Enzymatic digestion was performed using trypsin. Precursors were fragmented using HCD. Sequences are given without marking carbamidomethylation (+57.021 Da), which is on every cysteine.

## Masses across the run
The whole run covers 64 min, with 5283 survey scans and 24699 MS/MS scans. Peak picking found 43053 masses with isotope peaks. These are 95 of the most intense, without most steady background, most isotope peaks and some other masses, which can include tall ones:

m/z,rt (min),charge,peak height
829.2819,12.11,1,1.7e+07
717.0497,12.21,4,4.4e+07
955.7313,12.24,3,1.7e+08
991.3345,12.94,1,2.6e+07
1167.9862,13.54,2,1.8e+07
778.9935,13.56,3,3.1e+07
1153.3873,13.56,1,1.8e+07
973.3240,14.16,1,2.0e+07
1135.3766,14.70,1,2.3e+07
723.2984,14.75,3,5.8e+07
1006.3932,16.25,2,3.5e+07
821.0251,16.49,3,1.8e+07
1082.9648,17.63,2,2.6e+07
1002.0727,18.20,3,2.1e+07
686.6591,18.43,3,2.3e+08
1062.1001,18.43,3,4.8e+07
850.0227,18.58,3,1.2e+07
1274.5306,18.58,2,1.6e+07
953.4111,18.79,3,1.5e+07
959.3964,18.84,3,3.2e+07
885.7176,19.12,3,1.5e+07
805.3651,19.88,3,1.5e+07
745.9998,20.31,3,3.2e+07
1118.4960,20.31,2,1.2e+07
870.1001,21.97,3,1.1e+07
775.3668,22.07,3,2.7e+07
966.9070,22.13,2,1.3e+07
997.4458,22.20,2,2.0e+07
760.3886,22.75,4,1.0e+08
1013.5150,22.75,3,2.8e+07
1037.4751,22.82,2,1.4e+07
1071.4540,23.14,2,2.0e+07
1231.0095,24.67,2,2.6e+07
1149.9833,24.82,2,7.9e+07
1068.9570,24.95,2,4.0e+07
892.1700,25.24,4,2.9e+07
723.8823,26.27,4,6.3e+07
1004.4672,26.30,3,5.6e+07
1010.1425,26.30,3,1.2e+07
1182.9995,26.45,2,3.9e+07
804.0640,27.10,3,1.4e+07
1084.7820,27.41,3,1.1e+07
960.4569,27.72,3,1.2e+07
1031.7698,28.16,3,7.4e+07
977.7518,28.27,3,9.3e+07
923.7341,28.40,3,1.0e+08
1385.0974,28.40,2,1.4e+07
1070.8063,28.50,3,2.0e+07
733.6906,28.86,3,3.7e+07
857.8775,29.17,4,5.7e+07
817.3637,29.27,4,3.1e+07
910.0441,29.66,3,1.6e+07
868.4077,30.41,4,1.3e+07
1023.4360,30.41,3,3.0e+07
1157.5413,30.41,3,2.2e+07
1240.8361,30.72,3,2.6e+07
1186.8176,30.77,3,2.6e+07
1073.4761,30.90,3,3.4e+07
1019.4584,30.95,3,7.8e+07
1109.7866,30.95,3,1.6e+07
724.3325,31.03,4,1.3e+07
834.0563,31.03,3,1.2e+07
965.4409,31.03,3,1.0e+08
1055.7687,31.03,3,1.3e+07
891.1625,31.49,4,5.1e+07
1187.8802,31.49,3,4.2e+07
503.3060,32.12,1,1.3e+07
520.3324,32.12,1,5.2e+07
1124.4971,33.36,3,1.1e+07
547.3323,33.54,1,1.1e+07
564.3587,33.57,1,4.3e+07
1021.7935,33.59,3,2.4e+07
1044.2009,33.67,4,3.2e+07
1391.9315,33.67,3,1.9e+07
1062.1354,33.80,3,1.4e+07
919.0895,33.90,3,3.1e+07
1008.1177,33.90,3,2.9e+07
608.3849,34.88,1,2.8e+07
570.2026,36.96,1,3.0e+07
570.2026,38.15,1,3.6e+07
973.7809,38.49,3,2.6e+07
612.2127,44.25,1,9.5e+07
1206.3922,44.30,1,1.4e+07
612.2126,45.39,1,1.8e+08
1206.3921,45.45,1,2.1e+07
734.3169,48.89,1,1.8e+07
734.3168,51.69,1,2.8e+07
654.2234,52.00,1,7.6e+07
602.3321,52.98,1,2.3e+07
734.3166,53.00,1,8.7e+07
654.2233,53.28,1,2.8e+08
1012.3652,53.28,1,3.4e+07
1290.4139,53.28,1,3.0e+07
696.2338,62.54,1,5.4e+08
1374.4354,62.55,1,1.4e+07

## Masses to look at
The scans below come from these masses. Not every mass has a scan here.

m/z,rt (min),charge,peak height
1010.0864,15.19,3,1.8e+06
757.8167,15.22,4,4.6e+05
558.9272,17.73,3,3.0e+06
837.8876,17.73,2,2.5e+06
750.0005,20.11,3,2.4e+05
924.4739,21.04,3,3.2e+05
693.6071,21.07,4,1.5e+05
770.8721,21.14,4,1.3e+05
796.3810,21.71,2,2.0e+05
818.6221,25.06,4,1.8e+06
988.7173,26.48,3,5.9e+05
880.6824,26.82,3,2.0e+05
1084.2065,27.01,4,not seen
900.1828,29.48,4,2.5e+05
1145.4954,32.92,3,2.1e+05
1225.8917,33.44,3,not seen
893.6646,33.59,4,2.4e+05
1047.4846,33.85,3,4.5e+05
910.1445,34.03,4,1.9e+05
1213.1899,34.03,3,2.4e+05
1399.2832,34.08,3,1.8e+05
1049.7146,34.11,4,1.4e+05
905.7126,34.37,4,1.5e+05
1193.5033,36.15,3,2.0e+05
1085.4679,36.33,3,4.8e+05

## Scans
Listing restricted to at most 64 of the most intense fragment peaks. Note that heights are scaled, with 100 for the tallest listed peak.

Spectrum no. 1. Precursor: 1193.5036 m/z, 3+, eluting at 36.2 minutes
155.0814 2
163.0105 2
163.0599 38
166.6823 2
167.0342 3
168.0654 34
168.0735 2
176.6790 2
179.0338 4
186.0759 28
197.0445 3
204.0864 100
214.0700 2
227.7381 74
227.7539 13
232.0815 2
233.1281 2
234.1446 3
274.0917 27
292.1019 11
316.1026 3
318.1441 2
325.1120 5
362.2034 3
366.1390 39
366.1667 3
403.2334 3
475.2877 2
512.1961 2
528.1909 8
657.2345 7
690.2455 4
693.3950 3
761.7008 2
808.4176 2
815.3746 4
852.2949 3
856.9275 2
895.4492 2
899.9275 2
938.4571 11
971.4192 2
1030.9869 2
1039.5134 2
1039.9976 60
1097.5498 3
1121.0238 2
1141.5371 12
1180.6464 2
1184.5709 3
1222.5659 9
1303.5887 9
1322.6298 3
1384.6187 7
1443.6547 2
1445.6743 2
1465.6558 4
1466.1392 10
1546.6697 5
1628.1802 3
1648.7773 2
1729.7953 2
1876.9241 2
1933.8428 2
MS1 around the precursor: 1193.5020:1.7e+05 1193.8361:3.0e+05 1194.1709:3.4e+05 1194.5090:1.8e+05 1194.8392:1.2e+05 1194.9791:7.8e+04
Peak annotations: y2 = 234.1446; y3 = 362.2034; y4 = 475.2877; y6 = 693.3950; y7 = 808.4176; y8 = 895.4492; y10 = 1097.5498; y11 = 1184.5709; y13 = 1445.6743; y16++ = 856.9275; b3 = 318.1441; b16 = 1729.7953; b13-NH3 = 1384.6187; a2 = 233.1281; oxonium HexNAc-2H2O = 168.0654; oxonium HexNAc-H2O = 186.0759; oxonium HexNAc = 204.0864; oxonium HexHexNAc = 366.1390; oxonium Hex2HexNAc = 528.1909; Y3+++ = 815.3746; Y0++ = 938.4571; Y1++ = 1039.9976; Y2++ = 1141.5371; Y3++ = 1222.5659; Y4++ = 1303.5887; PG internal = 155.0814
Proposed sequence: YPGIFNSTTSDAFLQSK, glycosylated (about 1703 Da of glycan, composition uncertain)
Match confidence: 90%

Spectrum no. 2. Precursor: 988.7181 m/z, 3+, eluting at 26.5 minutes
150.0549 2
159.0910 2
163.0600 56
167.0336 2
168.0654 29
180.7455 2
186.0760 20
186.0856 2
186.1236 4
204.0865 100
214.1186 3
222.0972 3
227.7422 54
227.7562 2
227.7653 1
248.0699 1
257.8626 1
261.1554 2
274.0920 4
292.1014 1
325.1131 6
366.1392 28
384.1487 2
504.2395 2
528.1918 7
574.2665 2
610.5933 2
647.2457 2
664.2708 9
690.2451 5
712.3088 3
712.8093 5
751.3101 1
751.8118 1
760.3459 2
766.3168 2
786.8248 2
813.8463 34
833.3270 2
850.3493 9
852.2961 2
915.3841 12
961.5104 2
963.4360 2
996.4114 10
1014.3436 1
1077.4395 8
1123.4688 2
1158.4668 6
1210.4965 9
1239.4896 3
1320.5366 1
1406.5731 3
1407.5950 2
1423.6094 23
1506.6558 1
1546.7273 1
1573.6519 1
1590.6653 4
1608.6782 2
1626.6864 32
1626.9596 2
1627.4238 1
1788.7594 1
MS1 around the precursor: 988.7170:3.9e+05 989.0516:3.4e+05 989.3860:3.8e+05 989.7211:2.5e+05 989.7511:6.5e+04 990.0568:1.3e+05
Peak annotations: y2 = 261.1554; y4 = 504.2395; y5 = 664.2708; y6 = 850.3493; y7 = 963.4360; y8 = 1123.4688; y9 = 1210.4965; b2 = 214.1186; b5 = 574.2665; b6 = 760.3459; y5-NH3 = 647.2457; y6-NH3 = 833.3270; a2 = 186.1236; oxonium HexNAc-2H2O = 168.0654; oxonium HexNAc-H2O = 186.0760; oxonium HexNAc = 204.0865; oxonium HexHexNAc = 366.1392; oxonium Hex2HexNAc = 528.1918; Y2+++ = 610.5933; Y0++ = 712.3088; Y1++ = 813.8463; Y2++ = 915.3841; Y3++ = 996.4114; Y4++ = 1077.4395; Y5++ = 1158.4668; Y0 = 1423.6094; Y1 = 1626.6864; SC internal = 248.0699; immonium W = 159.0910; Y0++ M+1 = 712.8093
Proposed sequence: NVSCLWCNENK carrying about 1541 Da of N-glycan of unsettled composition
Match confidence: 90%

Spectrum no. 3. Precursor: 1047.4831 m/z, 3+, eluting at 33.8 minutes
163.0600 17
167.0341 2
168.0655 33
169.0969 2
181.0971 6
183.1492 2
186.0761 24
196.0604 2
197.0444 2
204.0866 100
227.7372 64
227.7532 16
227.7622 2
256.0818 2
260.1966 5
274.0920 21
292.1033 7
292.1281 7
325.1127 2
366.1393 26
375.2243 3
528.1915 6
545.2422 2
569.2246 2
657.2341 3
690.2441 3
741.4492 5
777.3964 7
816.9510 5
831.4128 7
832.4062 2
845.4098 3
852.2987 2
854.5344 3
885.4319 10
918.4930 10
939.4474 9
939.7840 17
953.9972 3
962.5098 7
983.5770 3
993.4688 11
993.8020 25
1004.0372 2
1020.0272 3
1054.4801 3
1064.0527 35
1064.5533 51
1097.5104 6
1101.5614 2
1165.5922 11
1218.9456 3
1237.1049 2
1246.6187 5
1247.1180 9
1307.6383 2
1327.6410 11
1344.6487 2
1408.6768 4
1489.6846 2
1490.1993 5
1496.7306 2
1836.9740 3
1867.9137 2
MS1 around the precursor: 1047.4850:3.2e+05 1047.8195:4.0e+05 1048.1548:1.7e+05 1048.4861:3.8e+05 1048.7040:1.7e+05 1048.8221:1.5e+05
Peak annotations: y2 = 260.1966; y3 = 375.2243; y7 = 741.4492; y8 = 854.5344; y9 = 983.5770; y15++ = 816.9510; b2 = 292.1281; oxonium HexNAc-2H2O = 168.0655; oxonium HexNAc-H2O = 186.0761; oxonium HexNAc = 204.0866; oxonium HexHexNAc = 366.1393; oxonium Hex2HexNAc = 528.1915; Y2+++ = 777.3964; Y3+++ = 831.4128; Y4+++ = 885.4319; Y5+++ = 939.4474; Y0++ = 962.5098; Y1++ = 1064.0527; Y2++ = 1165.5922; Y3++ = 1246.6187; Y4++ = 1327.6410; Y5++ = 1408.6768; Y5+++ M+1 = 939.7840; Y1++ M+1 = 1064.5533; Y3++ M+1 = 1247.1180
Proposed sequence: YQPINSTHELGPLVDLK carrying about 1216 Da of N-glycan of unsettled composition
Match confidence: 90%

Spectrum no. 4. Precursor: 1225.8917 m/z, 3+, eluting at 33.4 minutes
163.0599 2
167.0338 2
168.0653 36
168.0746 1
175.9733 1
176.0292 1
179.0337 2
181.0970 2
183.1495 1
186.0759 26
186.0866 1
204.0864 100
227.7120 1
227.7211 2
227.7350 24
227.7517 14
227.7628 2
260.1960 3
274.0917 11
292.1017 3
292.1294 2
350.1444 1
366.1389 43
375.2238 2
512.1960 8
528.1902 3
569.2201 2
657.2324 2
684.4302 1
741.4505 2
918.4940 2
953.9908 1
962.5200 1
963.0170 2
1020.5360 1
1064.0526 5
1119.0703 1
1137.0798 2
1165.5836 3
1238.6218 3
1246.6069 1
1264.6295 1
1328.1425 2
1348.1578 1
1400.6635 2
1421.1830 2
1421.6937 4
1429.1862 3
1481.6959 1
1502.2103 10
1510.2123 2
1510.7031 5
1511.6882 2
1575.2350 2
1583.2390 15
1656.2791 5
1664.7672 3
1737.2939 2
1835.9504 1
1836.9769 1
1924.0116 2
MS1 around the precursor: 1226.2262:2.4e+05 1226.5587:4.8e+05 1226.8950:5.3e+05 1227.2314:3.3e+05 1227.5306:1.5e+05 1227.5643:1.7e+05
Peak annotations: y2 = 260.1960; y3 = 375.2238; y6 = 684.4302; y7 = 741.4505; b2 = 292.1294; oxonium HexNAc-2H2O = 168.0653; oxonium HexNAc-H2O = 186.0759; oxonium HexNAc = 204.0864; oxonium NeuAc-H2O = 274.0917; oxonium NeuAc = 292.1017; oxonium HexHexNAc = 366.1389; oxonium Hex2HexNAc = 528.1902; oxonium HexHexNAcNeuAc = 657.2324; Y0++ = 962.5200; Y1++ = 1064.0526; Y3++ = 1246.6069; Y0 = 1924.0116; Y0++ M+1 = 963.0170
Proposed sequence: YQPINSTHELGPLVDLK carrying about 1752 Da of N-glycan of unsettled composition
Match confidence: 90%

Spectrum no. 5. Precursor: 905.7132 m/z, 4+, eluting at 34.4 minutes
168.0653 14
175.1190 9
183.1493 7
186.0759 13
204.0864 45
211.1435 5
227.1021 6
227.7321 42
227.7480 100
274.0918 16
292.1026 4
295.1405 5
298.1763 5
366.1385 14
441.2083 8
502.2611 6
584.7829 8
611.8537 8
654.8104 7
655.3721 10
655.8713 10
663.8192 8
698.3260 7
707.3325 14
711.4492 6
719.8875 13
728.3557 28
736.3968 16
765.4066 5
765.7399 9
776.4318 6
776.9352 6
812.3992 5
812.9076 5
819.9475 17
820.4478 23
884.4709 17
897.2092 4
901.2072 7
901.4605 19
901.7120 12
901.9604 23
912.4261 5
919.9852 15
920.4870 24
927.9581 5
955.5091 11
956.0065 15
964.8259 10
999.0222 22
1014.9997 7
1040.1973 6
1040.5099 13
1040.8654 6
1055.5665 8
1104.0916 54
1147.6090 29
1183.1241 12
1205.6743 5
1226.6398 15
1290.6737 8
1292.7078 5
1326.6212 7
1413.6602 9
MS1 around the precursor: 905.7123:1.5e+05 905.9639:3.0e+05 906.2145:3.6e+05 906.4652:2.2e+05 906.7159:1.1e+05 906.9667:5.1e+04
Peak annotations: y1 = 175.1190; y7 = 711.4492; y12++ = 611.8537; y13++ = 655.3721; y14++ = 719.8875; y15++ = 776.4318; y16++ = 819.9475; y17++ = 884.4709; y18++ = 919.9852; y19++ = 955.5091; y20++ = 999.0222; y21++ = 1055.5665; y22++ = 1104.0916; y22+++ = 736.3968; y23++ = 1147.6090; y23+++ = 765.4066; y24++ = 1183.1241; y25++ = 1226.6398; y26++ = 1290.6737; y29+++ = 964.8259; y31+++ = 1040.1973; b5 = 502.2611; b7 = 728.3557; b10 = 1040.5099; b11++ = 584.7829; b13 = 1326.6212; b13++ = 663.8192; b14 = 1413.6602; b14++ = 707.3325; b16++ = 812.3992; y12-NH3 = 1205.6743; y13-NH3 = 1292.7078; b13-H2O++ = 654.8104; b14-H2O++ = 698.3260; precursor-H2O++++ = 901.2072; precursor-NH3++++ = 901.4605; PL-CO internal = 183.1493; PL internal = 211.1435; PE internal = 227.1021; SPL internal = 298.1763; PSQQ internal = 441.2083; y13++ M+1 = 655.8713; y23+++ M+1 = 765.7399; y15++ M+1 = 776.9352; b16++ M+1 = 812.9076; y16++ M+1 = 820.4478; precursor-NH3++++ M+1 = 901.7120; precursor-NH3++++ M+2 = 901.9604; y18++ M+1 = 920.4870; y19++ M+1 = 956.0065
Proposed sequence: KANSTPEPSQQSASPLSAAESLESPGSNRPVVAGLR
Match confidence: 99%

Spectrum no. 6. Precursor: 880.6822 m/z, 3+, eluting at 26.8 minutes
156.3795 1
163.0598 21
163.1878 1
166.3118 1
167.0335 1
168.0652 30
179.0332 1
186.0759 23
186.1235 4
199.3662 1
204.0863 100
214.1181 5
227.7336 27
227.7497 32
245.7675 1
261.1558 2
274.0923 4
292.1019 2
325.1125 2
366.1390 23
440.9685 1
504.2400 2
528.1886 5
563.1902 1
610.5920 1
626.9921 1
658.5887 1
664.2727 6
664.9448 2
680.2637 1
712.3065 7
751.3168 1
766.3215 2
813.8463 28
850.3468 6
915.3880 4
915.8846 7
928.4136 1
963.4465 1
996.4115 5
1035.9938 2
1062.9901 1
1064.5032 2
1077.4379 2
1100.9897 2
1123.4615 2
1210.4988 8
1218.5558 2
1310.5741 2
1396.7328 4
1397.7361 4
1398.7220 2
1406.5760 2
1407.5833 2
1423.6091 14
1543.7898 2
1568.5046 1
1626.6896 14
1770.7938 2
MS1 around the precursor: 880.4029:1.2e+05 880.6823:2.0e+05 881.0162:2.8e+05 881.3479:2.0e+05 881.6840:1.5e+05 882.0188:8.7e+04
Peak annotations: y2 = 261.1558; y4 = 504.2400; y5 = 664.2727; y6 = 850.3468; y7 = 963.4465; y8 = 1123.4615; y9 = 1210.4988; b2 = 214.1181; a2 = 186.1235; oxonium HexNAc-2H2O = 168.0652; oxonium HexNAc-H2O = 186.0759; oxonium HexNAc = 204.0863; oxonium HexHexNAc = 366.1390; oxonium Hex2HexNAc = 528.1886; Y2+++ = 610.5920; Y0++ = 712.3065; Y1++ = 813.8463; Y2++ = 915.3880; Y3++ = 996.4115; Y4++ = 1077.4379; Y0 = 1423.6091; Y1 = 1626.6896; Y2++ M+1 = 915.8846
Proposed sequence: NVSCLWCNENK with an N-glycan of about 1216 Da, composition not settled
Match confidence: 90%

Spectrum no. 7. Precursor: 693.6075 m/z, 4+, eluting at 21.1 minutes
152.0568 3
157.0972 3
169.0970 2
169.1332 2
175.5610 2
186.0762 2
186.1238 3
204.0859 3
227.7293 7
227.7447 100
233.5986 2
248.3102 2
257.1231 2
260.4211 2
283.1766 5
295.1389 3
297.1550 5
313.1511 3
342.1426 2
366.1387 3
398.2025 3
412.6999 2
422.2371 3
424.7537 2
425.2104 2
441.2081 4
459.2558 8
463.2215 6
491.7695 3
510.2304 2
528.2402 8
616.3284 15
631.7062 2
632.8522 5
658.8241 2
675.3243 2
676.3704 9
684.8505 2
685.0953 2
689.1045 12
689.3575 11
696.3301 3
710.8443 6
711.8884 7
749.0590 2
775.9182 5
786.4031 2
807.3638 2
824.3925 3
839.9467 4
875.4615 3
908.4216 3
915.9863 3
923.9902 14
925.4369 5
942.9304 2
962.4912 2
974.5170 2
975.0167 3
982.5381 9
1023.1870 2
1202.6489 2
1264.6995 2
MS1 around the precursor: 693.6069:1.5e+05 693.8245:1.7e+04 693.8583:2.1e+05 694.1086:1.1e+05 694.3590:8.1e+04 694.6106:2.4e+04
Peak annotations: y5 = 459.2558; y8 = 786.4031; y10 = 982.5381; y10++ = 491.7695; y13 = 1264.6995; y13++ = 632.8522; y13+++ = 422.2371; y14++ = 676.3704; y15++ = 711.8884; y16++ = 775.9182; y17++ = 839.9467; y18++ = 875.4615; y19++ = 923.9902; y19+++ = 616.3284; y20++ = 974.5170; b3 = 313.1511; b4 = 441.2081; b5 = 528.2402; b7 = 696.3301; b8 = 824.3925; b9 = 925.4369; b3-H2O = 295.1389; b5-H2O = 510.2304; b8-NH3 = 807.3638; a2 = 157.0972; precursor-H2O++++ = 689.1045; PA internal = 169.0970; GK internal = 186.1238; QQ internal = 257.1231; PGK internal = 283.1766; PAQ internal = 297.1550; PAQT internal = 398.2025; precursor-H2O++++ M+1 = 689.3575; y20++ M+1 = 975.0167
Proposed sequence: PSQQSPAQTPAQQASPGKPVAQQPGSAK
Match confidence: 99%

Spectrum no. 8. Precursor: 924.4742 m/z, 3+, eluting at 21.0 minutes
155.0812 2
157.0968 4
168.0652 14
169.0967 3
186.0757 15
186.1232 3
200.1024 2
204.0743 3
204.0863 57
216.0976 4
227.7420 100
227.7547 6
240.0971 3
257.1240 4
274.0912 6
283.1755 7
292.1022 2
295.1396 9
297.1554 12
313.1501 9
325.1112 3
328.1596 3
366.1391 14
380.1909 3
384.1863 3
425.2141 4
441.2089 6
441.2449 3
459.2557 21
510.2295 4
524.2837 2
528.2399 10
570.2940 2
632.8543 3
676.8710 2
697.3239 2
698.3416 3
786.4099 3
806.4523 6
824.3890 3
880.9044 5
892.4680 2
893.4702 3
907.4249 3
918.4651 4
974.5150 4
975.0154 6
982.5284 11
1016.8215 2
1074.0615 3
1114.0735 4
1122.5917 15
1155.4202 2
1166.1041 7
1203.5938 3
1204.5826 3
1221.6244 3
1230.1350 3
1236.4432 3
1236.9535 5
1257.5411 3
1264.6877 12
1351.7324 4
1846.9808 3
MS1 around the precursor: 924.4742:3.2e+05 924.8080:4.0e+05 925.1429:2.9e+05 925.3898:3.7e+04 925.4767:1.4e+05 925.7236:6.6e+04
Same neutral mass as scan 7, at another charge and at about the same time. The peaks in common include scan 7's b4, b5, b8, y5, y8, y10, y13++ and y20++.
Peak annotations: y5 = 459.2557; y8 = 786.4099; y10 = 982.5284; y13++ = 632.8543; y14 = 1351.7324; y19 = 1846.9808; y20++ = 974.5150; y22++ = 1074.0615; y23++ = 1122.5917; y24++ = 1166.1041; y25++ = 1230.1350; b3 = 313.1501; b4 = 441.2089; b5 = 528.2399; b8 = 824.3890; y5-H2O = 441.2449; y7-NH3 = 698.3416; y23-NH3++ = 1114.0735; y25-NH3++ = 1221.6244; b3-H2O = 295.1396; b5-H2O = 510.2295; b9-H2O = 907.4249; a2 = 157.0968; precursor-H2O+++ = 918.4651; GSA internal = 216.0976; PGK internal = 283.1755; PAQ internal = 297.1554; AQQ internal = 328.1596; QSPA internal = 384.1863; PAQQ internal = 425.2141; PVAQQ internal = 524.2837; y20++ M+1 = 975.0154
Proposed sequence: PSQQSPAQTPAQQASPGKPVAQQPGSAK
Match confidence: 90%

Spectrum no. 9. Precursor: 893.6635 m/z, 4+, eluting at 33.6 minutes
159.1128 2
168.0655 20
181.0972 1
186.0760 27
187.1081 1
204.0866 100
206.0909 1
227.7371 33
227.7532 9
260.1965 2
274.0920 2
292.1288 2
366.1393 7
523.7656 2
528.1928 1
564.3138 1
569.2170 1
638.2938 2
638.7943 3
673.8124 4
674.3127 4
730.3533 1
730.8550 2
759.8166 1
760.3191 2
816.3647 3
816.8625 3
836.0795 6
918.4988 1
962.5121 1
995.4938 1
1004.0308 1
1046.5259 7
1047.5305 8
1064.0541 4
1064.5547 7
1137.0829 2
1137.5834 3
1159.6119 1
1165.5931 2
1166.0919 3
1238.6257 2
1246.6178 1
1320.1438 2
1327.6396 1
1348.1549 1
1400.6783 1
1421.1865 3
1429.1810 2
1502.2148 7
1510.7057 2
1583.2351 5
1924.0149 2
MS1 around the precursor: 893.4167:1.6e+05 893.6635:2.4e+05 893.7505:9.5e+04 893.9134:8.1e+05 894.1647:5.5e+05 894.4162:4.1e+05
Peak annotations: -
Proposed sequence: no confident match

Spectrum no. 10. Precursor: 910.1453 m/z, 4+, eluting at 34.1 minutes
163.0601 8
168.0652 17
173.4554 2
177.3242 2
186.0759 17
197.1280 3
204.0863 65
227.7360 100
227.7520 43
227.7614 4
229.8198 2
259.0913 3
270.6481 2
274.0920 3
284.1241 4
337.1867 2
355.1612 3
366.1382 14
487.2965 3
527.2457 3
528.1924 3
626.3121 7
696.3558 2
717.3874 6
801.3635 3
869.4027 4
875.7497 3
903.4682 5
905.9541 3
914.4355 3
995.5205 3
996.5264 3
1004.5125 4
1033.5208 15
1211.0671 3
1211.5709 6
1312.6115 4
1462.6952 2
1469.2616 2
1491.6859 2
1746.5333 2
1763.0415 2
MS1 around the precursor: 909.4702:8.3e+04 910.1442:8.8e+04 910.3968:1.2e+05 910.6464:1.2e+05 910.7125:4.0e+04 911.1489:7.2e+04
Peak annotations: y4 = 487.2965; y6 = 717.3874; y7 = 903.4682; y8 = 1004.5125; b7 = 801.3635; b8 = 914.4355; oxonium HexNAc-2H2O = 168.0652; oxonium HexNAc-H2O = 186.0759; oxonium HexNAc = 204.0863; oxonium HexHexNAc = 366.1382; oxonium Hex2HexNAc = 528.1924; Y0++ = 1211.0671; Y1++ = 1312.6115; Y0++ M+1 = 1211.5709
Proposed sequence: QLEEATEITCN[Glycan:HexNAc2Hex5]QTWTELQAR
Match confidence: 90%

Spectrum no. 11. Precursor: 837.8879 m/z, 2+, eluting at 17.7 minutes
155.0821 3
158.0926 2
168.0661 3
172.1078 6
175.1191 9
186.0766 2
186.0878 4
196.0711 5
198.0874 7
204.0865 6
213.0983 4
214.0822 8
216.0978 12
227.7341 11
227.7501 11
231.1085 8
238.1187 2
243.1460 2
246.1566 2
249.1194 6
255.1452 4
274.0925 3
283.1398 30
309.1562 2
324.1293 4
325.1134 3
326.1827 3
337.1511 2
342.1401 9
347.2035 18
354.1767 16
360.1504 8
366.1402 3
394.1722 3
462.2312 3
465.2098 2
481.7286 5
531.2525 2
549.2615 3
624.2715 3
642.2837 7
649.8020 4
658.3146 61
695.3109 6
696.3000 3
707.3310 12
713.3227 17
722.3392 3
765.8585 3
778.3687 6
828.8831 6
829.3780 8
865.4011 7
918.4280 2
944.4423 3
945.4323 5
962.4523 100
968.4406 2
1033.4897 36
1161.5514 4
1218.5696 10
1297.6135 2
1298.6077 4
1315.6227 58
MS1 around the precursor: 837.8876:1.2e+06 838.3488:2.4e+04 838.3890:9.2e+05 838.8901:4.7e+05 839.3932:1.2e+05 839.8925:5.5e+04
Peak annotations: y1 = 175.1191; y2 = 246.1566; y3 = 347.2035; y4 = 462.2312; y5 = 549.2615; y7 = 707.3310; y8 = 778.3687; y9 = 865.4011; y10 = 962.4523; y10++ = 481.7286; y11 = 1033.4897; y12 = 1161.5514; y13 = 1218.5696; y14 = 1315.6227; y14++ = 658.3146; y15++ = 722.3392; y16++ = 765.8585; b4 = 360.1504; b7 = 642.2837; b8 = 713.3227; b11 = 968.4406; y1-NH3 = 158.0926; y5-H2O = 531.2525; y10-H2O = 944.4423; y10-NH3 = 945.4323; y14-H2O = 1297.6135; y14-NH3++ = 649.8020; b3-H2O = 214.0822; b4-H2O = 342.1401; b7-H2O = 624.2715; b8-H2O = 695.3109; b8-NH3 = 696.3000; precursor-H2O++ = 828.8831; precursor-NH3++ = 829.3780; PG internal = 155.0821; GQ internal = 186.0878; SQ-H2O internal = 198.0874; SQ internal = 216.0978; QPG internal = 283.1398; PGQA internal = 354.1767
Proposed sequence: GSSQPGQAPSAGTSDTAR
Match confidence: 99%

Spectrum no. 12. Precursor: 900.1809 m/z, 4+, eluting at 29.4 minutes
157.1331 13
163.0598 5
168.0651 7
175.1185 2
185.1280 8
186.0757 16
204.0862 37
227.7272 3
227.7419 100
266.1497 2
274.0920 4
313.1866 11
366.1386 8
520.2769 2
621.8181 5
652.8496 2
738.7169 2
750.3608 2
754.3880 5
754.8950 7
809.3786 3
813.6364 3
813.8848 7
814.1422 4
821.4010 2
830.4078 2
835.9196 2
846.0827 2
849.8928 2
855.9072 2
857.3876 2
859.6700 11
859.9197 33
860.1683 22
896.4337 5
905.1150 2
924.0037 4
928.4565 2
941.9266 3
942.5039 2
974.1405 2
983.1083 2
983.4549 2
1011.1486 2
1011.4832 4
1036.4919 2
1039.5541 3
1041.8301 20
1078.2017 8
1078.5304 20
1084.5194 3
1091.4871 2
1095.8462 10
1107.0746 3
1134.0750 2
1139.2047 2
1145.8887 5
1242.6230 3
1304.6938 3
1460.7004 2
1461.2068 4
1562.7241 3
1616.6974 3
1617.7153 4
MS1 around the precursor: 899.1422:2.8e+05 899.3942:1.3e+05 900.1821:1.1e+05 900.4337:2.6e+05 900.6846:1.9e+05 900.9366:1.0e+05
Peak annotations: -
Proposed sequence: no reliable match

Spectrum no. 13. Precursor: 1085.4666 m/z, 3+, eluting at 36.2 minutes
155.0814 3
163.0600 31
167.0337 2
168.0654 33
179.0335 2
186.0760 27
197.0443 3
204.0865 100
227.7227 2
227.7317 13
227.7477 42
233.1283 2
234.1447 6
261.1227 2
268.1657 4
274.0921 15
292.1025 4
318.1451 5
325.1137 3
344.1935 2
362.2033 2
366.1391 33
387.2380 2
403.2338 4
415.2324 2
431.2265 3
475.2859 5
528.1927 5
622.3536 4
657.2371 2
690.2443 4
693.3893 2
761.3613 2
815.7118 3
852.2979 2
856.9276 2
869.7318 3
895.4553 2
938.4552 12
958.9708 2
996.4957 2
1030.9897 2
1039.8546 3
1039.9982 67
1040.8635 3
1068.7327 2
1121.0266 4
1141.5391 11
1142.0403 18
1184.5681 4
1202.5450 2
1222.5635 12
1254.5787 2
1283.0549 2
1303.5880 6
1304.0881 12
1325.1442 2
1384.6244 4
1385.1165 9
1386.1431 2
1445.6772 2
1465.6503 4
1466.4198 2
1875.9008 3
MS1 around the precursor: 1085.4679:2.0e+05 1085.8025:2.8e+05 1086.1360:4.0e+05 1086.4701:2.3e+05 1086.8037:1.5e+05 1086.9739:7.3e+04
Peak annotations: y2 = 234.1447; y3 = 362.2033; y4 = 475.2859; y5 = 622.3536; y6 = 693.3893; y8 = 895.4553; y9 = 996.4957; y11 = 1184.5681; y13 = 1445.6772; y16++ = 856.9276; b2 = 261.1227; b3 = 318.1451; b4 = 431.2265; b12 = 1254.5787; y3-H2O = 344.1935; b7-H2O = 761.3613; a2 = 233.1283; a4 = 403.2338; oxonium HexNAc-2H2O = 168.0654; oxonium HexNAc-H2O = 186.0760; oxonium HexNAc = 204.0865; oxonium HexHexNAc = 366.1391; oxonium Hex2HexNAc = 528.1927; Y0++ = 938.4552; Y1++ = 1039.9982; Y2++ = 1141.5391; Y3++ = 1222.5635; Y4++ = 1303.5880; Y0 = 1875.9008; PG internal = 155.0814; PGI internal = 268.1657; PGIF internal = 415.2324; Y2++ M+1 = 1142.0403; Y4++ M+1 = 1304.0881
Proposed sequence: YPGIFNSTTSDAFLQSK, glycosylated (about 1378 Da of glycan, composition uncertain)
Match confidence: 90%

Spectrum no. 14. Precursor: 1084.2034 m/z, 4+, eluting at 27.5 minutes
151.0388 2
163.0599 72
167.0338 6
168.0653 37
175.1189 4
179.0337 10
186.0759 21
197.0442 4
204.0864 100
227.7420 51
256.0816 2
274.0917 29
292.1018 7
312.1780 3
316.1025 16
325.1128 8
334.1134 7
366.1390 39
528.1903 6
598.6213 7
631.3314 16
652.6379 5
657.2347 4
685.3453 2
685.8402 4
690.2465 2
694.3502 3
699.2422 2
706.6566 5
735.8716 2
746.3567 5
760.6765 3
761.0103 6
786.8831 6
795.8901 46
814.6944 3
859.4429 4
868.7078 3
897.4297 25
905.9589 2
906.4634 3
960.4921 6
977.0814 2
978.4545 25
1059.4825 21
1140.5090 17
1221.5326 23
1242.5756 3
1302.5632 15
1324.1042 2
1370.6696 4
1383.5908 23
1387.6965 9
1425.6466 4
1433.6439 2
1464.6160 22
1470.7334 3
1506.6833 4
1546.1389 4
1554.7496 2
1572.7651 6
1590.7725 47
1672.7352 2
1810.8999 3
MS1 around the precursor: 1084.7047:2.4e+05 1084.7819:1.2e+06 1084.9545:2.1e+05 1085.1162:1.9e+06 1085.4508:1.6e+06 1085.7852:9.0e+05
Peak annotations: y1 = 175.1189; y2 = 312.1780; y5 = 631.3314; y6 = 746.3567; y7 = 859.4429; y8 = 960.4921; oxonium HexNAc-2H2O = 168.0653; oxonium HexNAc-H2O = 186.0759; oxonium HexNAc = 204.0864; oxonium NeuAc-H2O = 274.0917; oxonium NeuAc = 292.1018; oxonium HexHexNAc = 366.1390; oxonium Hex2HexNAc = 528.1903; Y2+++ = 598.6213; Y3+++ = 652.6379; oxonium HexHexNAcNeuAc = 657.2347; Y0++ = 694.3502; Y4+++ = 706.6566; Y5+++ = 760.6765; Y1++ = 795.8901; Y2++ = 897.4297; Y3++ = 978.4545; Y5++ = 1140.5090; Y0 = 1387.6965; Y1 = 1590.7725; Y5+++ M+1 = 761.0103
Proposed sequence: EANLTLDGYVHR with an N-glycan of about 2944 Da, composition not settled, taking the precursor as the M+2 isotope peak
Match confidence: 90%

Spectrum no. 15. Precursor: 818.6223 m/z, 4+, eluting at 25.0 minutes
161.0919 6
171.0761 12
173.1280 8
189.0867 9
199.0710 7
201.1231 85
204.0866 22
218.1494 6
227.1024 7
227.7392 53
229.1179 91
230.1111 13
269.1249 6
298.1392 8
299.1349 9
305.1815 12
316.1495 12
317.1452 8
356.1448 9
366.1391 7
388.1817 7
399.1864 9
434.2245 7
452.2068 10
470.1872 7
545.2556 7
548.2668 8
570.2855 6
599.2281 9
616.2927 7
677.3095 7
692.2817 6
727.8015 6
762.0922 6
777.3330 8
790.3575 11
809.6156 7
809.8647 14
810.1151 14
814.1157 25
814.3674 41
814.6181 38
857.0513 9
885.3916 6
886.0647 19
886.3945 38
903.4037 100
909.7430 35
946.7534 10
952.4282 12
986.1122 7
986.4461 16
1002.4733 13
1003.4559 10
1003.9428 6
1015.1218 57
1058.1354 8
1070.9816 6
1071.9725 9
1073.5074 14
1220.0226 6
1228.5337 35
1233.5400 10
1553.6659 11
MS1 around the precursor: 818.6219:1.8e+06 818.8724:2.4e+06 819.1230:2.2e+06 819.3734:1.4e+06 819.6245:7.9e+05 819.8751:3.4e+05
Peak annotations: y2 = 218.1494; y3 = 305.1815; y4 = 434.2245; y5 = 548.2668; y6 = 677.3095; y8 = 903.4037; y8++ = 452.2068; y9 = 1002.4733; y10 = 1073.5074; y11 = 1233.5400; y20++ = 1071.9725; y23++ = 1228.5337; y24+++ = 857.0513; y25+++ = 886.0647; y26+++ = 909.7430; y27+++ = 952.4282; y28+++ = 986.1122; y29+++ = 1015.1218; y30+++ = 1058.1354; b2 = 229.1179; b3 = 316.1495; b5 = 545.2556; b6 = 616.2927; b23+++ = 790.3575; b27+++ = 946.7534; y8-H2O = 885.3916; y23-NH3++ = 1220.0226; b3-H2O = 298.1392; b4-H2O = 399.1864; a2 = 201.1231; precursor-H2O++++ = 814.1157; precursor-NH3++++ = 814.3674; ST-CO internal = 161.0919; ST-H2O internal = 171.0761; ST internal = 189.0867; PE internal = 227.1024; TQ internal = 230.1111; STQ-H2O internal = 299.1349; STQ internal = 317.1452; PEE internal = 356.1448; STQA internal = 388.1817; PEEN internal = 470.1872; PEENE internal = 599.2281; precursor-NH3++++ M+1 = 814.6181; y25+++ M+1 = 886.3945; y28+++ M+1 = 986.4461
Proposed sequence: VESTQASLPSEHSSLSSSSHCAVPEENESAK
Match confidence: 99%

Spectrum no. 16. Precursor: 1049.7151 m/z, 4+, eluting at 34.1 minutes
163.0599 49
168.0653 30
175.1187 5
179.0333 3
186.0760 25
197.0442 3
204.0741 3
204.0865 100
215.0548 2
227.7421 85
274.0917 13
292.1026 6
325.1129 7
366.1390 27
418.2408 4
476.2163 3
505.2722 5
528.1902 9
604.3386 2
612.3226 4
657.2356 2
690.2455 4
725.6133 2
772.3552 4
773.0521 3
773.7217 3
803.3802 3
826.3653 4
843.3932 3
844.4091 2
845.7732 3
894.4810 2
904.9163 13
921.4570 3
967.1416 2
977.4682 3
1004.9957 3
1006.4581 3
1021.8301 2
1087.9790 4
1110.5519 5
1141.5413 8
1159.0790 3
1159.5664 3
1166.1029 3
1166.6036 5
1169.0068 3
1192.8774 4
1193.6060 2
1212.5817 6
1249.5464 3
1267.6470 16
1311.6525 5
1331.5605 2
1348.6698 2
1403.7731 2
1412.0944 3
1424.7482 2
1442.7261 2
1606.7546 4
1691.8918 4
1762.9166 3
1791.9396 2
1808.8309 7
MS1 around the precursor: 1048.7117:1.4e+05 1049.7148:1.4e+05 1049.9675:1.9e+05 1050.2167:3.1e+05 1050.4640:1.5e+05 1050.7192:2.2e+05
Peak annotations: y1 = 175.1187; y4 = 418.2408; y5 = 505.2722; y6 = 604.3386; b8 = 772.3552; b9 = 843.3932; b12 = 1110.5519; b9-NH3 = 826.3653; oxonium HexNAc-2H2O = 168.0653; oxonium HexNAc-H2O = 186.0760; oxonium HexNAc = 204.0865; oxonium HexHexNAc = 366.1390; oxonium Hex2HexNAc = 528.1902; Y3++++ = 725.6133; Y3+++ = 967.1416; Y0++ = 1166.1029; Y1++ = 1267.6470; Y0++ M+1 = 1166.6036
Proposed sequence: VTNSNANAAGPLIVAGYNVSGSVR carrying about 1865 Da of N-glycan of unsettled composition
Match confidence: 90%

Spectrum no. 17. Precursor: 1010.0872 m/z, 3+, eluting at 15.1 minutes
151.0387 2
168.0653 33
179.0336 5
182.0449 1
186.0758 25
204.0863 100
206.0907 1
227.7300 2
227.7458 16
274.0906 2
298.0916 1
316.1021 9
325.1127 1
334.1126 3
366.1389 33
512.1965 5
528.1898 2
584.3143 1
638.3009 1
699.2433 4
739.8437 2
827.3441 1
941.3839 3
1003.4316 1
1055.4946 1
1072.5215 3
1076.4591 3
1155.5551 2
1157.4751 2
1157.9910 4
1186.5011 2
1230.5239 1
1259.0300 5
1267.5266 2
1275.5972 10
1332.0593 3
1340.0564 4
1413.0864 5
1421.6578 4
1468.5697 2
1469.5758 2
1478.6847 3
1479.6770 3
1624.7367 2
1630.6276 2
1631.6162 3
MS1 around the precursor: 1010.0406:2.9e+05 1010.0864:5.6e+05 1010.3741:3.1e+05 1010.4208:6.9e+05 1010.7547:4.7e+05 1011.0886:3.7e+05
Peak annotations: y6 = 584.3143; b8 = 827.3441; oxonium HexNAc-2H2O = 168.0653; oxonium HexNAc-H2O = 186.0758; oxonium HexNAc = 204.0863; oxonium HexHexNAc = 366.1389; oxonium HexHexNAcFuc = 512.1965; oxonium Hex2HexNAc = 528.1898; Y1++ = 638.3009; Y2++ = 739.8437; Y0 = 1072.5215; Y1 = 1275.5972; Y1+Fuc = 1421.6578; Y2 = 1478.6847; Y2+Fuc = 1624.7367; Y2 M+1 = 1479.6770
Proposed sequence: TLNCSGGHVK carrying about 1956 Da of N-glycan of unsettled composition
Match confidence: 90%

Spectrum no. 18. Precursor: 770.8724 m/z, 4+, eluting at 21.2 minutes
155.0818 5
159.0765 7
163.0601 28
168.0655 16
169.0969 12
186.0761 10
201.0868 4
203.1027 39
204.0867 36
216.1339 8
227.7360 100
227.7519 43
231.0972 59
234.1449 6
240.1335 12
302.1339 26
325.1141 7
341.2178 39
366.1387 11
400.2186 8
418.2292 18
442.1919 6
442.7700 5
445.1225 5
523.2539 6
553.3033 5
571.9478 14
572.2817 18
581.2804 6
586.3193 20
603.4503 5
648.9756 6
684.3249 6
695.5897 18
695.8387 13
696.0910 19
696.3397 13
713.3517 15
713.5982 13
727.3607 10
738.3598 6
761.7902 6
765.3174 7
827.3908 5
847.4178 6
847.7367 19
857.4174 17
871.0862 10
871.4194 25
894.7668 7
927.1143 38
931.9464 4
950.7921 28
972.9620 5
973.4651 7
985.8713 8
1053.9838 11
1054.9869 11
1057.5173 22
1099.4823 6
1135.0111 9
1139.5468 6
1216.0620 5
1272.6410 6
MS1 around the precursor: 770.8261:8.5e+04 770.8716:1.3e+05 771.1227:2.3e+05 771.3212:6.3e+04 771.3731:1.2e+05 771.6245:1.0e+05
Peak annotations: y2 = 234.1449; y4 = 418.2292; y6 = 586.3193; y11 = 1057.5173; y13 = 1272.6410; y18++ = 857.4174; y18+++ = 571.9478; y28+++ = 871.0862; y29+++ = 894.7668; y30+++ = 927.1143; y30++++ = 695.5897; y31+++ = 950.7921; y31++++ = 713.3517; b2 = 231.0972; b3 = 302.1339; b15++ = 684.3249; y2-H2O = 216.1339; y4-H2O = 400.2186; b6-H2O = 523.2539; a2 = 203.1027; APA internal = 240.1335; PAASD internal = 442.1919; y18+++ M+1 = 572.2817; y30++++ M+1 = 695.8387; y30++++ M+2 = 696.0910; y30++++ M+3 = 696.3397; y31++++ M+1 = 713.5982; y28+++ M+1 = 871.4194
Proposed sequence: TEAPAAGPEAKSDAAPAASDSKPSSAEPAPSSK
Match confidence: 90%

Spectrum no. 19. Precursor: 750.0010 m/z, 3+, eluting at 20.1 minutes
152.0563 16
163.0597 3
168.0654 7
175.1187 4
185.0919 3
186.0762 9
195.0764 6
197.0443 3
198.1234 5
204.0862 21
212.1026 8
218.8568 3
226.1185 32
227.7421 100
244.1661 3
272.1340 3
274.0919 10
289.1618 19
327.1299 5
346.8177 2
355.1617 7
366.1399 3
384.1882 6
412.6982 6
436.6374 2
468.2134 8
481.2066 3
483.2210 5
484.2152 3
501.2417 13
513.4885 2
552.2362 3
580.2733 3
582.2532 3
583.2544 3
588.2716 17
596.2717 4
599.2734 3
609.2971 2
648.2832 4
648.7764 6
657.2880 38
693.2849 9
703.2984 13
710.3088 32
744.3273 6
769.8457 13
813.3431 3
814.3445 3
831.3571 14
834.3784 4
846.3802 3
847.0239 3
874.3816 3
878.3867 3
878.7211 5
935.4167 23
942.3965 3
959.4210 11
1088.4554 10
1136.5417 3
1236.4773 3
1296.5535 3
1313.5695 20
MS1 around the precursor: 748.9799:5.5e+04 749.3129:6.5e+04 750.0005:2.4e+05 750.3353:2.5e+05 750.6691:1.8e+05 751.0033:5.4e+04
Peak annotations: y1 = 175.1187; y2 = 289.1618; y4 = 501.2417; y5 = 588.2716; y6 = 703.2984; y7 = 831.3571; y8 = 959.4210; y9 = 1088.4554; y11 = 1313.5695; y11++ = 657.2880; y13++ = 769.8457; b2 = 212.1026; b3 = 327.1299; b6 = 582.2532; b7 = 710.3088; b9 = 935.4167; y2-NH3 = 272.1340; y4-NH3 = 484.2152; y7-H2O = 813.3431; y8-NH3 = 942.3965; y11-NH3 = 1296.5535; y11-H2O++ = 648.2832; y11-NH3++ = 648.7764; b2-NH3 = 195.0764; b7-NH3 = 693.2849; precursor-NH3+++ = 744.3273; PS internal = 185.0919; QP-CO internal = 198.1234; QP internal = 226.1185; PQE internal = 355.1617; PSAQ internal = 384.1882; QPQE internal = 483.2210; PQPQE internal = 580.2733; PSAQPQ internal = 609.2971
Proposed sequence: NPDPSAQPQPQEQQDSPDNR
Match confidence: 99%

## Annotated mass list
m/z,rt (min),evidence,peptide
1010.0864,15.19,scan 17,"TLNCSGGHVK with an N-glycan of about 1956 Da, composition not settled"
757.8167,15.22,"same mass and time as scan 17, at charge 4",TLNCSGGHVK carrying about 1956 Da of N-glycan of unsettled composition
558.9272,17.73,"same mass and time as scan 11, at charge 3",GSSQPGQAPSAGTSDTAR
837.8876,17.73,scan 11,GSSQPGQAPSAGTSDTAR
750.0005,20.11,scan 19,NPDPSAQPQPQEQQDSPDNR
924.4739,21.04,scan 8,PSQQSPAQTPAQQASPGKPVAQQPGSAK
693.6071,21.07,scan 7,PSQQSPAQTPAQQASPGKPVAQQPGSAK
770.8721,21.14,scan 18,TEAPAAGPEAKSDAAPAASDSKPSSAEPAPSSK
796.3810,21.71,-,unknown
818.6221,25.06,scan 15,VESTQASLPSEHSSLSSSSHCAVPEENESAK
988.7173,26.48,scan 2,NVSCLWCNENK plus an N-glycan near 1541 Da; its composition is open
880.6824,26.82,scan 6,NVSCLWCNENK plus an N-glycan near 1216 Da; its composition is open
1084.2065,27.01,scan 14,"EANLTLDGYVHR carrying about 2944 Da of N-glycan of unsettled composition, taking the precursor as the M+2 isotope peak"
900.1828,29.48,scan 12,unknown
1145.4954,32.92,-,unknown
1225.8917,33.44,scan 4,YQPINSTHELGPLVDLK plus an N-glycan near 1752 Da; its composition is open
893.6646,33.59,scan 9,unknown
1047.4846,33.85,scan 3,"YQPINSTHELGPLVDLK, glycosylated (about 1216 Da of glycan, composition uncertain)"
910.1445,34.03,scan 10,QLEEATEITCN[Glycan:HexNAc2Hex5]QTWTELQAR
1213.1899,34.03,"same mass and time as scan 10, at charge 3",QLEEATEITCN[Glycan:HexNAc2Hex5]QTWTELQAR
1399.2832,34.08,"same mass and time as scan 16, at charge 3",VTNSNANAAGPLIVAGYNVSGSVR plus an N-glycan near 1865 Da; its composition is open
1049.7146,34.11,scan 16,"VTNSNANAAGPLIVAGYNVSGSVR with an N-glycan of about 1865 Da, composition not settled"
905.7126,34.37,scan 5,KANSTPEPSQQSASPLSAAESLESPGSNRPVVAGLR
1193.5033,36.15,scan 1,YPGIFNSTTSDAFLQSK carrying about 1703 Da of N-glycan of unsettled composition
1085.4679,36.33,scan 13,YPGIFNSTTSDAFLQSK carrying about 1378 Da of N-glycan of unsettled composition